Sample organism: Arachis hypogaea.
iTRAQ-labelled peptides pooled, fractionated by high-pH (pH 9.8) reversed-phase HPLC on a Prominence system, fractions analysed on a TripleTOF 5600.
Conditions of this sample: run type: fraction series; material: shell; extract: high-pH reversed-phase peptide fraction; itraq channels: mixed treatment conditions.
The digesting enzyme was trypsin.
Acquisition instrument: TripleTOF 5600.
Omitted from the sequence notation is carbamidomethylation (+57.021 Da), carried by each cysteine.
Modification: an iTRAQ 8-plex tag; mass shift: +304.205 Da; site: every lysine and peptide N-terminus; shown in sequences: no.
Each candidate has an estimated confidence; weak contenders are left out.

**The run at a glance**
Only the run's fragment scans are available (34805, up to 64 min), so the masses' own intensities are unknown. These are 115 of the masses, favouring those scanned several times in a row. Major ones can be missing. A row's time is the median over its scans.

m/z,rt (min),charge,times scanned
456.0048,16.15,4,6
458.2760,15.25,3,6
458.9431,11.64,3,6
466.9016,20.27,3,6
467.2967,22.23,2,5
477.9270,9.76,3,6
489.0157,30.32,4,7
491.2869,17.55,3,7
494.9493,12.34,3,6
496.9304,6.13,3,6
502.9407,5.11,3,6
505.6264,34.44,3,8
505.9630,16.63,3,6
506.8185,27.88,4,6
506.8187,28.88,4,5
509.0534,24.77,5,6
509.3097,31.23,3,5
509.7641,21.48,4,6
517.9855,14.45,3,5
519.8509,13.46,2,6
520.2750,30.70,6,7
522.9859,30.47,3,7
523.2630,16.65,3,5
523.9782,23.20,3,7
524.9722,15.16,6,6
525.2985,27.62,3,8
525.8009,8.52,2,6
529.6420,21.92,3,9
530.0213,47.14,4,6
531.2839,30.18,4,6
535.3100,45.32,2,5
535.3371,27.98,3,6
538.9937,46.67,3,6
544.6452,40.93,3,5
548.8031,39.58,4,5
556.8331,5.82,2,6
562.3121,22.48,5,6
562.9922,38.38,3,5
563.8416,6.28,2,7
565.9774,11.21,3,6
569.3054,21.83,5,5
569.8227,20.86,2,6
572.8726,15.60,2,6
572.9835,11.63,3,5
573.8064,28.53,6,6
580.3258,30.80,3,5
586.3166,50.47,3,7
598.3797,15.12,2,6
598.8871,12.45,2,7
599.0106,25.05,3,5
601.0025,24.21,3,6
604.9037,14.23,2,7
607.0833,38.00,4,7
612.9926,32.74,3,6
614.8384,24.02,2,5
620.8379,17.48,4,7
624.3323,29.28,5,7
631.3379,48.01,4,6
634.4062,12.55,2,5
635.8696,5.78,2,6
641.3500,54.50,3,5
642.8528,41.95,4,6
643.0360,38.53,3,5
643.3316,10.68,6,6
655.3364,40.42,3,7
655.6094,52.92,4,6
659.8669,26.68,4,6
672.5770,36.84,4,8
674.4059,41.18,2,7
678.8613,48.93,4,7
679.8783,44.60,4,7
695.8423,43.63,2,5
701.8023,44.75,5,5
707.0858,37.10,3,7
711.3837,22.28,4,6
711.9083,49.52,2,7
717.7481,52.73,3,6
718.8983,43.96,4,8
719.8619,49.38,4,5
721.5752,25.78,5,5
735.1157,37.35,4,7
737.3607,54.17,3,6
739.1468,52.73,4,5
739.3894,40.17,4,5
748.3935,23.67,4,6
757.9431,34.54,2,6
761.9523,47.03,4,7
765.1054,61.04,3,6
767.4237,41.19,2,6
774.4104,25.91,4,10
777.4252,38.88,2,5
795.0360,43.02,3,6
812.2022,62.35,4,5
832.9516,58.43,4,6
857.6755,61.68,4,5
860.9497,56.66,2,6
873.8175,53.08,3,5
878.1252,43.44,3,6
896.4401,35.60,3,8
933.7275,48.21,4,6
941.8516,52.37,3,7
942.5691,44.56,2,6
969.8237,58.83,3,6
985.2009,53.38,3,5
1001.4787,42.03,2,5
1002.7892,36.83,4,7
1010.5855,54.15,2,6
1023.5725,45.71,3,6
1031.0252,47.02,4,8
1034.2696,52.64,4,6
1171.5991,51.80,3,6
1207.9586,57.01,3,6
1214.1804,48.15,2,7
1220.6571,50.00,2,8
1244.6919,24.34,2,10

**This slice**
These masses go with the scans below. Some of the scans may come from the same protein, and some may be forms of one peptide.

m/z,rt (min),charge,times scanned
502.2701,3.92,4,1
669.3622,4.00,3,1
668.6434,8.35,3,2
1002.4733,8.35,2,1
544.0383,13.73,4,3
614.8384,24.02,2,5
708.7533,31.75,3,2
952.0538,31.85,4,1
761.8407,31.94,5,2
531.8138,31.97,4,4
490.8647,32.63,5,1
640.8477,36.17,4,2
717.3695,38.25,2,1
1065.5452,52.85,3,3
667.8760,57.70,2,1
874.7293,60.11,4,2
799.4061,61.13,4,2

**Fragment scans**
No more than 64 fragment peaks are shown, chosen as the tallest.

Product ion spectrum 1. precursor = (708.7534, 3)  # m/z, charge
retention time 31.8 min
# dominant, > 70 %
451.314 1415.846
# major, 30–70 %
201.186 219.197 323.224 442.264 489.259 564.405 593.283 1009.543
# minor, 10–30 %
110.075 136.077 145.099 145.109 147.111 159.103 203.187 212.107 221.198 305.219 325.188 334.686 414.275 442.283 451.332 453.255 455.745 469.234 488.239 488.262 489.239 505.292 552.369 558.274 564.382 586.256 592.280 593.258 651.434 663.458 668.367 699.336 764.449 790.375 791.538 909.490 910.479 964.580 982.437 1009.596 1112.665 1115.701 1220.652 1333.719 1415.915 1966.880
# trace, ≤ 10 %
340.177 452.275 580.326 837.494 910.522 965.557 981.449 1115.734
Candidates, best first:
1) HPEIEVPNLQVIK (0.99)
Matched peaks: y1 (451.31); y2 (564.41); y3 (663.46); y4 (791.54); y7 (1115.70); b1 (442.26); b3 (668.37); b3 2+ (334.69); b5 (910.48); b5 2+ (455.75); b6 (1009.54); b6 2+ (505.29); b8 (1220.65); b9 (1333.72); b12 2+ (837.49); a1 (414.28)

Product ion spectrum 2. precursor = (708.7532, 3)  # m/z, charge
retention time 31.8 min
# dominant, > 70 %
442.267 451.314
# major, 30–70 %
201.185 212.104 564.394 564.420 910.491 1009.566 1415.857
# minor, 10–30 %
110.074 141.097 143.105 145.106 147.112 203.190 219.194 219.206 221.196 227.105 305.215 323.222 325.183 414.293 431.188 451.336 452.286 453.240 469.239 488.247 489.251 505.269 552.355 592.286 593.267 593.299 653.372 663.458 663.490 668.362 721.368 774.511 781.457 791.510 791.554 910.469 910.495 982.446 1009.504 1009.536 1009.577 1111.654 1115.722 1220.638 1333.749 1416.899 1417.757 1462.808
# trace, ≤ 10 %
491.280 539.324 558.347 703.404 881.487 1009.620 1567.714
The same precursor as scan 1 and at about the same time. The peaks in common include that scan's b1, b3, b5, b8, y1, y2, y3 and y7.
Candidates, best first:
1) HPEIEVPNLQVIK (0.99)
Matched peaks: y1 (451.31); y2 (564.39); y3 (663.46); y7 (1115.72); b1 (442.27); b2 (539.32); b3 (668.36); b4 (781.46); b5 (910.50); b6 (1009.57); b8 (1220.64); b9 (1333.75); y4-NH3 (774.51); internal PNL (325.18); Imm-H (110.07)

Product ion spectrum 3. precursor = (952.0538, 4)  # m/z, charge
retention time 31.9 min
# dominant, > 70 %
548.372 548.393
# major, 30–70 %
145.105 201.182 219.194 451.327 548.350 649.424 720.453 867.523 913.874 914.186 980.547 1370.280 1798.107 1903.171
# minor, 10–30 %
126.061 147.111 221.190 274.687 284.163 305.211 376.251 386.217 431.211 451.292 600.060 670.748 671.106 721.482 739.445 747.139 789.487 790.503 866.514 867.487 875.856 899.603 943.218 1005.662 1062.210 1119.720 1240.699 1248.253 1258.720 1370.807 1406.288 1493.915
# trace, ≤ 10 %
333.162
Candidates, best first:
1) RKPIKFDVLLNEEEDAQFATPK (0.90)
Matched peaks: y2 (548.37); y2 2+ (274.69); y3 (649.42); y4 (720.45); y5 (867.52); b7 3+ (600.06); b9 2+ (1005.66); b10 2+ (1062.21); b12 3+ (789.49); b13 2+ (1248.25); b15 2+ (1370.28); b15 3+ (913.87); tag ion (305.21)

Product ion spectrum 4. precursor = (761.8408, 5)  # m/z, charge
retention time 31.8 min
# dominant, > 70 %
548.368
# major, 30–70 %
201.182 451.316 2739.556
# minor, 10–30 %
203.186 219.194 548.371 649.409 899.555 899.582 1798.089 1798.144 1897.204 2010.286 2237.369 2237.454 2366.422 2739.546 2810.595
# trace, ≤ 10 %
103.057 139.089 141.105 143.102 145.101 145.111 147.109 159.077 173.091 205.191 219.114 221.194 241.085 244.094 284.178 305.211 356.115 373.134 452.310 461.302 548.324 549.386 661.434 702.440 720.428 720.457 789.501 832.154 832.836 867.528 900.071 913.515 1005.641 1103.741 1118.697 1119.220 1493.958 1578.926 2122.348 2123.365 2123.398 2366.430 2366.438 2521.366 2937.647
The same neutral mass as scan 3, in a different charge state and at about the same time. The peaks in common include that scan's b9 2+, b12 3+, y2, y3, y4 and y5.
Candidates, best first:
1) RKPIKFDVLLNEEEDAQFATPK (0.99)
Matched peaks: y1 (451.32); y2 (548.37); y3 (649.41); y4 (720.46); y5 (867.53); b4 (1103.74); b7 (1798.14); b7 2+ (899.58); b8 (1897.20); b9 (2010.29); b9 2+ (1005.64); b10 (2123.40); b11 (2237.45); b11 2+ (1119.22); b12 (2366.44); b12 3+ (789.50); b15 (2739.56); b16 (2810.60); b19 2+ (1578.93); y4-H2O (702.44); internal NEE (373.13); tag ion (305.21)

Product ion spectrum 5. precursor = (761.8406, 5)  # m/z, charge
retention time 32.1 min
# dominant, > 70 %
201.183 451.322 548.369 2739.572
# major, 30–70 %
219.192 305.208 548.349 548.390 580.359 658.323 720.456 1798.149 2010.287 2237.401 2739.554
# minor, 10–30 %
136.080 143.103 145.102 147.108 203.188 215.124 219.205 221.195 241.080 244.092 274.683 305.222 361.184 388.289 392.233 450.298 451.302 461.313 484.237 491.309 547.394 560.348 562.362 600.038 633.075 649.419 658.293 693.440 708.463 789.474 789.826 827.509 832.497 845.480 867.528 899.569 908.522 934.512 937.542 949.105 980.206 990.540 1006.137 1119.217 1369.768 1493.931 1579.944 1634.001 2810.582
Same precursor as scan 4 and at about the same time. Shared peaks include scan 4's b11 2+, b15, b16, y1, y2, y3, y4 and y5.
Candidates, best first:
1) RKPIKFDVLLNEEEDAQFATPK (0.99)
Matched peaks: y1 (451.32); y2 (548.37); y3 (649.42); y4 (720.46); y5 (867.53); b1 (461.31); b7 (1798.15); b7 2+ (899.57); b8 2+ (949.11); b8 3+ (633.08); b9 (2010.29); b10 3+ (708.46); b11 (2237.40); b11 2+ (1119.22); b13 3+ (832.50); b15 (2739.57); b16 (2810.58); b16 3+ (937.54)

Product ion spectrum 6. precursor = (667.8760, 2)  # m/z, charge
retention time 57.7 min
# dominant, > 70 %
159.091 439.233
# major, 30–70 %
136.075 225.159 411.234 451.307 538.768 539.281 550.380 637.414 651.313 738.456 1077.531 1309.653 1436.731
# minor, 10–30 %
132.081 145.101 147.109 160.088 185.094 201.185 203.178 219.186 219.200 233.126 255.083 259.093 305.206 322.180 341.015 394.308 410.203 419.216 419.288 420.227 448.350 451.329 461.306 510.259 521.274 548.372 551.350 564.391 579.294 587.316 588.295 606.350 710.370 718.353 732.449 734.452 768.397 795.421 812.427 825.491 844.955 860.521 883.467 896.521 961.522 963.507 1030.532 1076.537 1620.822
Candidates, best first: no reliable match

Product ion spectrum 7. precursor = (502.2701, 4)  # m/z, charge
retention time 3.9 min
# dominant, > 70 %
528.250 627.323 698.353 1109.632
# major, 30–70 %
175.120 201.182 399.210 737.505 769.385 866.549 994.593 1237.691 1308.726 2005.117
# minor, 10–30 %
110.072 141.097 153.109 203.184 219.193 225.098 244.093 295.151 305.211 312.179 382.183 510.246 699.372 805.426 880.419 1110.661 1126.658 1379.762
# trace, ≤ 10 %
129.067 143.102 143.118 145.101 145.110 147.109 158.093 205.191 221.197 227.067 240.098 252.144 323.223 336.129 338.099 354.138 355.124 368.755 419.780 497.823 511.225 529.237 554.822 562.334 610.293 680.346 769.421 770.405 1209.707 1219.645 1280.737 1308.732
Candidates, best first:
1) KEQDQAAVESHR (0.99)
Matched peaks: y1 (175.12); y2 (312.18); y3 (399.21); y4 (528.25); y5 (627.32); y6 (698.35); y7 (769.39); b1 (737.51); b2 (866.55); b3 (994.59); b4 (1109.63); b5 (1237.69); b6 (1308.73); b7 (1379.76); y1-NH3 (158.09); y2-NH3 (295.15); y3-NH3 (382.18); y4-H2O (510.25); y4-NH3 (511.23); y5-NH3 (610.29); y6-H2O (680.35); y8-NH3 (880.42); a6 (1280.74); internal SH (225.10); internal QD (244.09); internal ESH-H2O (336.13); internal ESH (354.14); Imm-H (110.07); tag ion (305.21)

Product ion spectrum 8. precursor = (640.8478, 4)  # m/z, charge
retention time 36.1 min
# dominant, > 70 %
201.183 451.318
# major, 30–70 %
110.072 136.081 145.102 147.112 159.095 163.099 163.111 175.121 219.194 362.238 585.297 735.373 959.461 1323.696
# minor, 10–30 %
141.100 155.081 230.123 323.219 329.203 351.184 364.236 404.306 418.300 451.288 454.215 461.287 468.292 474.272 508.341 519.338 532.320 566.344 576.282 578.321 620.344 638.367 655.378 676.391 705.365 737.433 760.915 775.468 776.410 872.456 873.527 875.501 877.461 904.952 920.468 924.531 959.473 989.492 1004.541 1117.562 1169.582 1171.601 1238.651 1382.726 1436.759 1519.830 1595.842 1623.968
Candidates, best first:
1) SLDDHSPLPGITVGDIGMK (0.98)
Matched peaks: y1 (451.32); y6 (924.53); b3 (620.34); b4 (735.37); b5 (872.46); b6 (959.47); b8 2+ (585.30); b10 (1323.70); b11 (1436.76); b12-H2O (1519.83); Imm-H (110.07)

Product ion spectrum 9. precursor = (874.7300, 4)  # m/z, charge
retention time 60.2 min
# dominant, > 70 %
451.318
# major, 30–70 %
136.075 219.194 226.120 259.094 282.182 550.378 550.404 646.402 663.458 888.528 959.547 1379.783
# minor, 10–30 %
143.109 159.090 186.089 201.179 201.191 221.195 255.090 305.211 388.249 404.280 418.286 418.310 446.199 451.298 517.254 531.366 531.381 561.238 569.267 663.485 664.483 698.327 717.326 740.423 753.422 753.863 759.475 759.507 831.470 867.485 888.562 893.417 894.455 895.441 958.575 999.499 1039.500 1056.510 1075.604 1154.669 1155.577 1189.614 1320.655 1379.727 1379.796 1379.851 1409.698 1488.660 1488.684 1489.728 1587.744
Candidates, best first:
1) LIDLEADDDDSVVVTLVPQYGDGVIVK (0.90)
Matched peaks: y1 (451.32); y2 (550.38); y3 (663.46); y8 (1154.67); y10 (1379.78); b2 (531.38); b3 (646.40); b4 (759.51); b5 (888.53); b6 (959.55); b8 (1189.61); b11-H2O (1488.68); b12-H2O (1587.74); internal PQYG (446.20); Imm-Y (136.08); tag ion (305.21)

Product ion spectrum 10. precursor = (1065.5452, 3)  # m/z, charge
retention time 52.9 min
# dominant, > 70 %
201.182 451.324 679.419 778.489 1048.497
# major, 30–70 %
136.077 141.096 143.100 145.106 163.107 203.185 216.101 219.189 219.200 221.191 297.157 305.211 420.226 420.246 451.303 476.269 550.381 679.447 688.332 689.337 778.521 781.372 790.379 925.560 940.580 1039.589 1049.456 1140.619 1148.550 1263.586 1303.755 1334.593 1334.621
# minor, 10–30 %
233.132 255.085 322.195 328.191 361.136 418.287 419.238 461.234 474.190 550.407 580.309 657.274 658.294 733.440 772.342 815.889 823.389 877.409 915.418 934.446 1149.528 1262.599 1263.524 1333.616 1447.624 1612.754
Candidates, best first:
1) NGPDTSGDVDANLSLMYTNFVEVK (0.90)
Matched peaks: y1 (451.32); y2 (550.38); y3 (679.42); y4 (778.49); y5 (925.56); y6 (1039.59); b2 (476.27); b8 (1048.50); b10 (1262.60); b11 (1333.62); b12 (1447.62); Imm-Y (136.08); tag ion (305.21)

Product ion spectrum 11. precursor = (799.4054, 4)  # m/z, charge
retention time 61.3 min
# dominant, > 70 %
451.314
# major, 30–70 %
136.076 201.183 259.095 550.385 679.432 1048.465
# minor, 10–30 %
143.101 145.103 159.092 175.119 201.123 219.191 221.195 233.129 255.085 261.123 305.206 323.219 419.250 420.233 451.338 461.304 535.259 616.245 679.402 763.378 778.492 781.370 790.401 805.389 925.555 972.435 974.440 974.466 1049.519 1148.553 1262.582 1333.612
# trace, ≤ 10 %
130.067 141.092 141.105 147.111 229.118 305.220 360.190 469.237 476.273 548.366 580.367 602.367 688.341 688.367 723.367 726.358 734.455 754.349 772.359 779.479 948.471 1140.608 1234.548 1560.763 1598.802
The same neutral mass as scan 10, in a different charge state, but 8 min later. Shared peaks include that scan's b2, b10, b11, y1, y2, y3, y4 and y5.
Candidates, best first:
1) NGPDTSGDVDANLSLMYTNFVEVK (0.99)
Matched peaks: y1 (451.31); y2 (550.39); y3 (679.43); y4 (778.49); y5 (925.56); b1 (419.25); b2 (476.27); b4 (688.37); b8 (1048.47); b10 (1262.58); b11 (1333.61); b13 (1560.76); b5-NH3 (772.36); Imm-Y (136.08)

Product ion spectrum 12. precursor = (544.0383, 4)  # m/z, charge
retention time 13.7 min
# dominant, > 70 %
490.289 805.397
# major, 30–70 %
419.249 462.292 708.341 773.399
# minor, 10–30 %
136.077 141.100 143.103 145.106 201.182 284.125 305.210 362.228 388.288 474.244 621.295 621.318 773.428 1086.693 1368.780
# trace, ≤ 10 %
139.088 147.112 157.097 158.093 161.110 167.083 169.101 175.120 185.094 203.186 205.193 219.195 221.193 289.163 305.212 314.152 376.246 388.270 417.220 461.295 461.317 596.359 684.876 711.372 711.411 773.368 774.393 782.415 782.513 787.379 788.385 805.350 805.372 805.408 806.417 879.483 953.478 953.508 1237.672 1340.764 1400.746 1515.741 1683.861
Candidates, best first:
1) GGAPADYKPSFGGAGGR (0.99)
Matched peaks: y1 (175.12); y3 (289.16); y5 (417.22); y6 (474.24); y7 (621.32); y8 (708.34); y9 (805.40); y10 (1237.67); y11 (1400.75); y14 (1683.86); b1 (362.23); b2 (419.25); b3 (490.29); b6 (773.40); b8 (1368.78); y1-NH3 (158.09); y9-H2O (787.38); a3 (462.29); internal PS-CO (157.10); internal PS-H2O (167.08); internal PS (185.09); internal PAD (284.13); internal PADYK (879.48); Imm-Y (136.08); tag ion (305.21)

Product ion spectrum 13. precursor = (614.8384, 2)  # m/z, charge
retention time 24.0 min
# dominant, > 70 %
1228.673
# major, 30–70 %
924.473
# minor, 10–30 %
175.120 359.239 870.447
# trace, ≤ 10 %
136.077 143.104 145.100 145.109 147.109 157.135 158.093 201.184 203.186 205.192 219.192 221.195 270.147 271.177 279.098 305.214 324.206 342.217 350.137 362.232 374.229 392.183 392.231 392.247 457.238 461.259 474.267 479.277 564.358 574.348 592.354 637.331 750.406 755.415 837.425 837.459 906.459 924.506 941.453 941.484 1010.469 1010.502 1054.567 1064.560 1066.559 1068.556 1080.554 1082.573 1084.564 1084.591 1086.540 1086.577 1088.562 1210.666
Candidates, best first:
1) SSLYDALR (0.99)
Matched peaks: y1 (175.12); y3 (359.24); y4 (474.27); y5 (637.33); y6 (750.41); y7 (837.46); b1 (392.25); b2 (479.28); b3 (592.35); b4 (755.42); b5 (870.45); b6 (941.48); b7 (1054.57); y1-NH3 (158.09); y2-NH3 (271.18); y3-NH3 (342.22); y4-NH3 (457.24); b2-H2O (461.26); b3-H2O (574.35); a3 (564.36); precursor (1228.67); internal LYD (392.18); Imm-Y (136.08); tag ion (305.21)

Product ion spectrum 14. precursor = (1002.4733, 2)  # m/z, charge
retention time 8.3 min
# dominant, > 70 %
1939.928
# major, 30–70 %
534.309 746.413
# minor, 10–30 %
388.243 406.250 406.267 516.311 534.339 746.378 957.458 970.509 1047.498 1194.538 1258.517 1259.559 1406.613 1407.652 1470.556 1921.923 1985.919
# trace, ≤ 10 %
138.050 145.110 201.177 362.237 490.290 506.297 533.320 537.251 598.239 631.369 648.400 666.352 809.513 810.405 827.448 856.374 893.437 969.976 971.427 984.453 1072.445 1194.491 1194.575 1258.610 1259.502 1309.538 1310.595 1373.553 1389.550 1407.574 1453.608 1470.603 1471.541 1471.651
Candidates, best first:
1) TQPN[+0.9840]GEDM[+15.9949]GSLYSAGR (0.85)
Matched peaks: y6 (666.35); y8 (810.41); y9 (957.46); y10 (1072.45); y12 (1258.52); y13 (1373.55); y14 (1470.60); b1 (406.27); b2 (534.31); b3 (631.37); b4 (746.41); b7 (1047.50); b8 (1194.54); y9-CH4SO (893.44); y14-CH4SO (1406.61); y14-NH3 (1453.61); b2-H2O (516.31)

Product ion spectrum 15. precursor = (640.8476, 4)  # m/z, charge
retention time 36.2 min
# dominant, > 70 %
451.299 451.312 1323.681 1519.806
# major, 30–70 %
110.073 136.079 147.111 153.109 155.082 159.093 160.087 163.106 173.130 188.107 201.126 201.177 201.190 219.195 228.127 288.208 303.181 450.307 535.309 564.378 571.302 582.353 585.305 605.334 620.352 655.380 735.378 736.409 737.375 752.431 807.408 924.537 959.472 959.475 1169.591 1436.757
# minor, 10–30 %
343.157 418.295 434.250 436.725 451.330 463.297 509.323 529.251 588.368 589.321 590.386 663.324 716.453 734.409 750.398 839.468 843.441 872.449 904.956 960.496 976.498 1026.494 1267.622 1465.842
Same precursor as scan 8 and at about the same time. Recurring here: scan 8's b3, b4, b5, b6, b8 2+, b10, b11 and y1.
Candidates, best first:
1) SLDDHSPLPGITVGDIGMK (0.99)
Matched peaks: y1 (451.31); y2 (582.35); y5 2+ (434.25); b3 (620.35); b4 (735.38); b5 (872.45); b5 2+ (436.73); b6 (959.48); b8 (1169.59); b8 2+ (585.31); b10 (1323.68); b11 (1436.76); b15 2+ (904.96); b12-H2O (1519.81); internal GDIG (343.16); Imm-H (110.07)

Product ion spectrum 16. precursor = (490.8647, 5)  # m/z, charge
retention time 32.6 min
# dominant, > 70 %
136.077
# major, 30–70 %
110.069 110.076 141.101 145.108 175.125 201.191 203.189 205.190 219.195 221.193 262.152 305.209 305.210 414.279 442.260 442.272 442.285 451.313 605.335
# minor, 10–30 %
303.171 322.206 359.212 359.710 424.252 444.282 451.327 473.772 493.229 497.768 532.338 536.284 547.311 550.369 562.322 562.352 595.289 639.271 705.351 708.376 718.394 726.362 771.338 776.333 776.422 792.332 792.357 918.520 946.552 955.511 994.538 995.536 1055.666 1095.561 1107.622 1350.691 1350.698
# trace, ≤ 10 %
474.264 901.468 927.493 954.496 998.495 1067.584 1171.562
Candidates, best first:
1) HYIFELENHLAEAQK (0.99)
Matched peaks: y1 (451.31); b1 (442.27); b2 (605.34); b2 2+ (303.17); b3 2+ (359.71); b5 (994.54); b5 2+ (497.77); b6 (1107.62); b8 (1350.70); y2-NH3 (562.35); y6-NH3 (946.55); a1 (414.28); Imm-H (110.07); Imm-Y (136.08); tag ion (305.21)

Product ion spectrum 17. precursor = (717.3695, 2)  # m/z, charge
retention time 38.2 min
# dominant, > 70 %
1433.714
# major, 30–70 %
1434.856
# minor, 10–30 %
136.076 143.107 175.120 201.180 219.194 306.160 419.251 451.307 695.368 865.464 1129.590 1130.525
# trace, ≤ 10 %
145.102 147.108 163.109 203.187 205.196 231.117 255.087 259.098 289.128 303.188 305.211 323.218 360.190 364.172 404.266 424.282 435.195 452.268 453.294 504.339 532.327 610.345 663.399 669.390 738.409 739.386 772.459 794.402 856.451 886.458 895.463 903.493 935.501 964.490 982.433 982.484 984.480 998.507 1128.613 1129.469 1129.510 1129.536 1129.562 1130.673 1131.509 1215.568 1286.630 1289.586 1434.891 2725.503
Candidates, best first:
1) FSAEFIEMR (0.99)
Matched peaks: y1 (175.12); y2 (306.16); y3 (435.20); y5 (695.37); y8 (982.48); b3 (610.35); b4 (739.39); b5 (886.46); y2-NH3 (289.13); a1 (424.28); tag ion (305.21)

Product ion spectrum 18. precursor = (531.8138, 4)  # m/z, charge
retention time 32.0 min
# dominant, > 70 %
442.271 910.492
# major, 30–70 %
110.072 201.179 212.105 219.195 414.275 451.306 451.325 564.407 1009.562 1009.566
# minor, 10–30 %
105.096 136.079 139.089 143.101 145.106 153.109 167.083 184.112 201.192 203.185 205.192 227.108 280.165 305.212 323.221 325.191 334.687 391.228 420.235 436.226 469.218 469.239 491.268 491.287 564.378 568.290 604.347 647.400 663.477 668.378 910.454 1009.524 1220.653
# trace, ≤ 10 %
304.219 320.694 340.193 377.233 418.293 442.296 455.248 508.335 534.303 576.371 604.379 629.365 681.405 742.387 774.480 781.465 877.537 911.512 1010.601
Same neutral mass as scan 2, at another charge and at about the same time. The peaks in common include that scan's b1, b3, b4, b5, b6, b8, y1 and y2.
Candidates, best first:
1) HPEIEVPNLQVIK (0.99)
Matched peaks: y1 (451.33); y2 (564.41); y3 (663.48); b1 (442.27); b3 (668.38); b3 2+ (334.69); b4 (781.47); b4 2+ (391.23); b5 (910.49); b6 (1009.56); b8 (1220.65); a1 (414.28); internal PN (212.11); Imm-H (110.07); tag ion (305.21)

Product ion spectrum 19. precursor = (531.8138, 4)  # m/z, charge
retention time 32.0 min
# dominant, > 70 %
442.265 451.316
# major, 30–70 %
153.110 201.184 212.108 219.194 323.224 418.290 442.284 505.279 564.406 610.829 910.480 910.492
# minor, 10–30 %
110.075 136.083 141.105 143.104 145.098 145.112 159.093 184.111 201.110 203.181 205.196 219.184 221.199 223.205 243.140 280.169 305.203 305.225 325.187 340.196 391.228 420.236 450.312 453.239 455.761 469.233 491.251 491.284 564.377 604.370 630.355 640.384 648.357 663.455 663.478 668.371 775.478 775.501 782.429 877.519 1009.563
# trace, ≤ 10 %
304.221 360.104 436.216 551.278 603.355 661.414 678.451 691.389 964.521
Same precursor as scan 18 and at about the same time. Shared peaks include scan 18's b1, b3, b4 2+, b5, b6, y1, y2 and y3.
Candidates, best first:
1) HPEIEVPNLQVIK (0.99)
Matched peaks: y1 (451.32); y2 (564.41); y3 (663.48); b1 (442.27); b3 (668.37); b4 2+ (391.23); b5 (910.49); b6 (1009.56); b6 2+ (505.28); b8 2+ (610.83); a3 (640.38); internal PNL (325.19)

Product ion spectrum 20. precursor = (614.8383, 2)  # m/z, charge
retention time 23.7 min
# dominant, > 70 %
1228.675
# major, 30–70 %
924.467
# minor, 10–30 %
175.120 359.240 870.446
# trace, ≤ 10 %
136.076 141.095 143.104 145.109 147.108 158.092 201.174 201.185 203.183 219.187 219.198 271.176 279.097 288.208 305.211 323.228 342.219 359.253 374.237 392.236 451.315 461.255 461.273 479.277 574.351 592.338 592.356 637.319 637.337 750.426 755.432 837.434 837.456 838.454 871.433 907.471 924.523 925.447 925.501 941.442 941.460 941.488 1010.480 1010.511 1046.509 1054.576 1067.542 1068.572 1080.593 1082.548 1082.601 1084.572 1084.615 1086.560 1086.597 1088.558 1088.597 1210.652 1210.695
Same precursor as scan 13 and at about the same time. Shared peaks include that scan's b4, b5, b6, b7, y1, y3, y5 and y7.
Candidates, best first:
1) SSLYDALR (0.99)
Matched peaks: y1 (175.12); y2 (288.21); y3 (359.24); y5 (637.34); y6 (750.43); y7 (837.46); b2 (479.28); b3 (592.36); b4 (755.43); b5 (870.45); b6 (941.49); b7 (1054.58); y1-NH3 (158.09); y2-NH3 (271.18); y3-NH3 (342.22); b2-H2O (461.27); b3-H2O (574.35); Imm-Y (136.08)

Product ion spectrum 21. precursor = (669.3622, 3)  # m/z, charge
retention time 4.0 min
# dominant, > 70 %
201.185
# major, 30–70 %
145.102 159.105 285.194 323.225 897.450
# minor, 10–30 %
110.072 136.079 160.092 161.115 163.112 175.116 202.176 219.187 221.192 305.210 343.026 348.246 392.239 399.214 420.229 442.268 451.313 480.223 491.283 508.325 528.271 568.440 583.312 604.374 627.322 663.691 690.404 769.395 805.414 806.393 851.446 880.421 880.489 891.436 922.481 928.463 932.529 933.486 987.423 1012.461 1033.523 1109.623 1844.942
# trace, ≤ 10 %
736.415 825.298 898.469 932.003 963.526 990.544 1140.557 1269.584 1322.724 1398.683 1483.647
The same neutral mass as scan 7, at another charge and at about the same time. Recurring here: scan 7's b4, y1, y3, y5 and y7.
Candidates, best first:
1) KEQDQAAVESHR (0.99)
Matched peaks: y1 (175.12); y3 (399.21); y5 (627.32); y7 (769.40); y8 (897.45); y9 (1012.46); y10 (1140.56); y11 (1269.58); b4 (1109.62); b7 2+ (690.40); y8-NH3 (880.42); precursor-NH3 3+ (663.69); Imm-H (110.07)

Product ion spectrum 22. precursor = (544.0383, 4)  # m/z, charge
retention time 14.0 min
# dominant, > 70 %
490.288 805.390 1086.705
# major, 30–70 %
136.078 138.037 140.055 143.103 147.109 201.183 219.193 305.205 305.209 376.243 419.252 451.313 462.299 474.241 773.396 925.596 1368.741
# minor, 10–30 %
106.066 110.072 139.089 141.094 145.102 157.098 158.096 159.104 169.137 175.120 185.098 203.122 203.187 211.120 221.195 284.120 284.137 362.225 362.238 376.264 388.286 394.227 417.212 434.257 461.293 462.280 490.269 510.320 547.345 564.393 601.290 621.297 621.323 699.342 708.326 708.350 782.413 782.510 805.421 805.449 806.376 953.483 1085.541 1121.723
Same precursor as scan 12 and at about the same time. Recurring here: that scan's b2, b3, b6, y1, y6, y7, y8 and y9.
Candidates, best first:
1) GGAPADYKPSFGGAGGR (0.99)
Matched peaks: y1 (175.12); y6 (474.24); y7 (621.32); y8 (708.35); y9 (805.39); b1 (362.24); b2 (419.25); b3 (490.29); b6 (773.40); a3 (462.30); Imm-Y (136.08)

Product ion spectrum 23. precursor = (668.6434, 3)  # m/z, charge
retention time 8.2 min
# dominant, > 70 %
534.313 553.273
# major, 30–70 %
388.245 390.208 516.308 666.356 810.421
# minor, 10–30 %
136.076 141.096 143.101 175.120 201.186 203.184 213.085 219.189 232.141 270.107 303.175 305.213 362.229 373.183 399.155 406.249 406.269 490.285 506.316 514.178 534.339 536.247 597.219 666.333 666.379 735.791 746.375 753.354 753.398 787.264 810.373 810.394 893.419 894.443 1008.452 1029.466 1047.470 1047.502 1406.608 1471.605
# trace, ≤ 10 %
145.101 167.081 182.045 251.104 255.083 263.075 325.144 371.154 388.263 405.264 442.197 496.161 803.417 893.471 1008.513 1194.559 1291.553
Same neutral mass as scan 14, in a different charge state and at about the same time. Recurring here: scan 14's b2, b7, y6 and y8.
Candidates, best first:
1) TQPN[+0.9840]GEDM[+15.9949]GSLYSAGR (0.95)
Matched peaks: y1 (175.12); y2 (232.14); y3 (303.18); y4 (390.21); y5 (553.27); y6 (666.36); y7 (753.40); y8 (810.42); b2 (534.31); b5 (803.42); b7 (1047.50); y4-NH3 (373.18); y5-NH3 (536.25); b2-H2O (516.31); b7-H2O (1029.47); a2 (506.32); internal PN[+0.9840] (213.09); internal YS (251.10); internal PN[+0.9840]G (270.11); internal PN[+0.9840]GED (514.18); Imm-Y (136.08); tag ion (305.21)

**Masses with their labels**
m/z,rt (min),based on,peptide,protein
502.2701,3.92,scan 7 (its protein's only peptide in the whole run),KEQDQAAVESHR,a variant or close relative of acetyl-CoA C-acyltransferase (A0A445EC89) (rests on one peptide)
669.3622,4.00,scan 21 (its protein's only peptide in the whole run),KEQDQAAVESHR,a variant or close relative of acetyl-CoA C-acyltransferase (A0A445EC89) (rests on one peptide)
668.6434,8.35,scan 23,TQPN[+0.9840]GEDM[+15.9949]GSLYSAGR,Tyrosinase copper-binding domain-containing protein (A0A444ZWU6)
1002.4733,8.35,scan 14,TQPN[+0.9840]GEDM[+15.9949]GSLYSAGR,Tyrosinase copper-binding domain-containing protein (A0A444ZWU6)
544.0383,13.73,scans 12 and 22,GGAPADYKPSFGGAGGR,Plectin/eS10 N-terminal domain-containing protein (A0A445DU58)
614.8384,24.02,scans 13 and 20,SSLYDALR,Tyrosinase copper-binding domain-containing protein (A0A444ZWU6)
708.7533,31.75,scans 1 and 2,HPEIEVPNLQVIK,Plectin/eS10 N-terminal domain-containing protein (A0A445DU58)
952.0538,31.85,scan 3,RKPIKFDVLLNEEEDAQFATPK,Tyrosinase copper-binding domain-containing protein (A0A444ZWU6)
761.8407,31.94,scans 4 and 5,RKPIKFDVLLNEEEDAQFATPK,Tyrosinase copper-binding domain-containing protein (A0A444ZWU6)
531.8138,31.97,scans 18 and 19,HPEIEVPNLQVIK,Plectin/eS10 N-terminal domain-containing protein (A0A445DU58)
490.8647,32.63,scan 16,HYIFELENHLAEAQK,PX domain-containing protein (A0A445E7D1)
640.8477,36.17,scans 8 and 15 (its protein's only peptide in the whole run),SLDDHSPLPGITVGDIGMK,Acyl-coenzyme A oxidase (A0A444WUN4) (rests on one peptide)
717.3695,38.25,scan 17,FSAEFIEMR,PX domain-containing protein (A0A445E7D1)
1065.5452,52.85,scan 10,NGPDTSGDVDANLSLMYTNFVEVK,Tyrosinase copper-binding domain-containing protein (A0A444ZWU6)
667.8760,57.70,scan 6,not assigned,-
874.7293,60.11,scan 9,LIDLEADDDDSVVVTLVPQYGDGVIVK,Tyrosinase copper-binding domain-containing protein (A0A444ZWU6)
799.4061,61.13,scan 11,NGPDTSGDVDANLSLMYTNFVEVK,Tyrosinase copper-binding domain-containing protein (A0A444ZWU6)

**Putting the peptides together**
- Scans 1, 2, 12, 18, 19 and 22: 2 peptides of Plectin/eS10 N-terminal domain-containing protein (Ahy_A03g012680, A0A445DU58). These scans cover residues 32-44 and 144-160 of its 181 residues.
- Scans 3, 4, 5, 9, 10, 11, 13, 14, 20 and 23: 5 peptides of Tyrosinase copper-binding domain-containing protein (Ahy_B03g063269, A0A444ZWU6). These scans cover residues 240-247, 264-287, 328-343, 481-502 and 536-562 of its 571 residues.
- Scans 16 and 17: 2 peptides of PX domain-containing protein (Ahy_A02g005642, A0A445E7D1). These scans cover residues 126-134 and 219-233 of its 431 residues.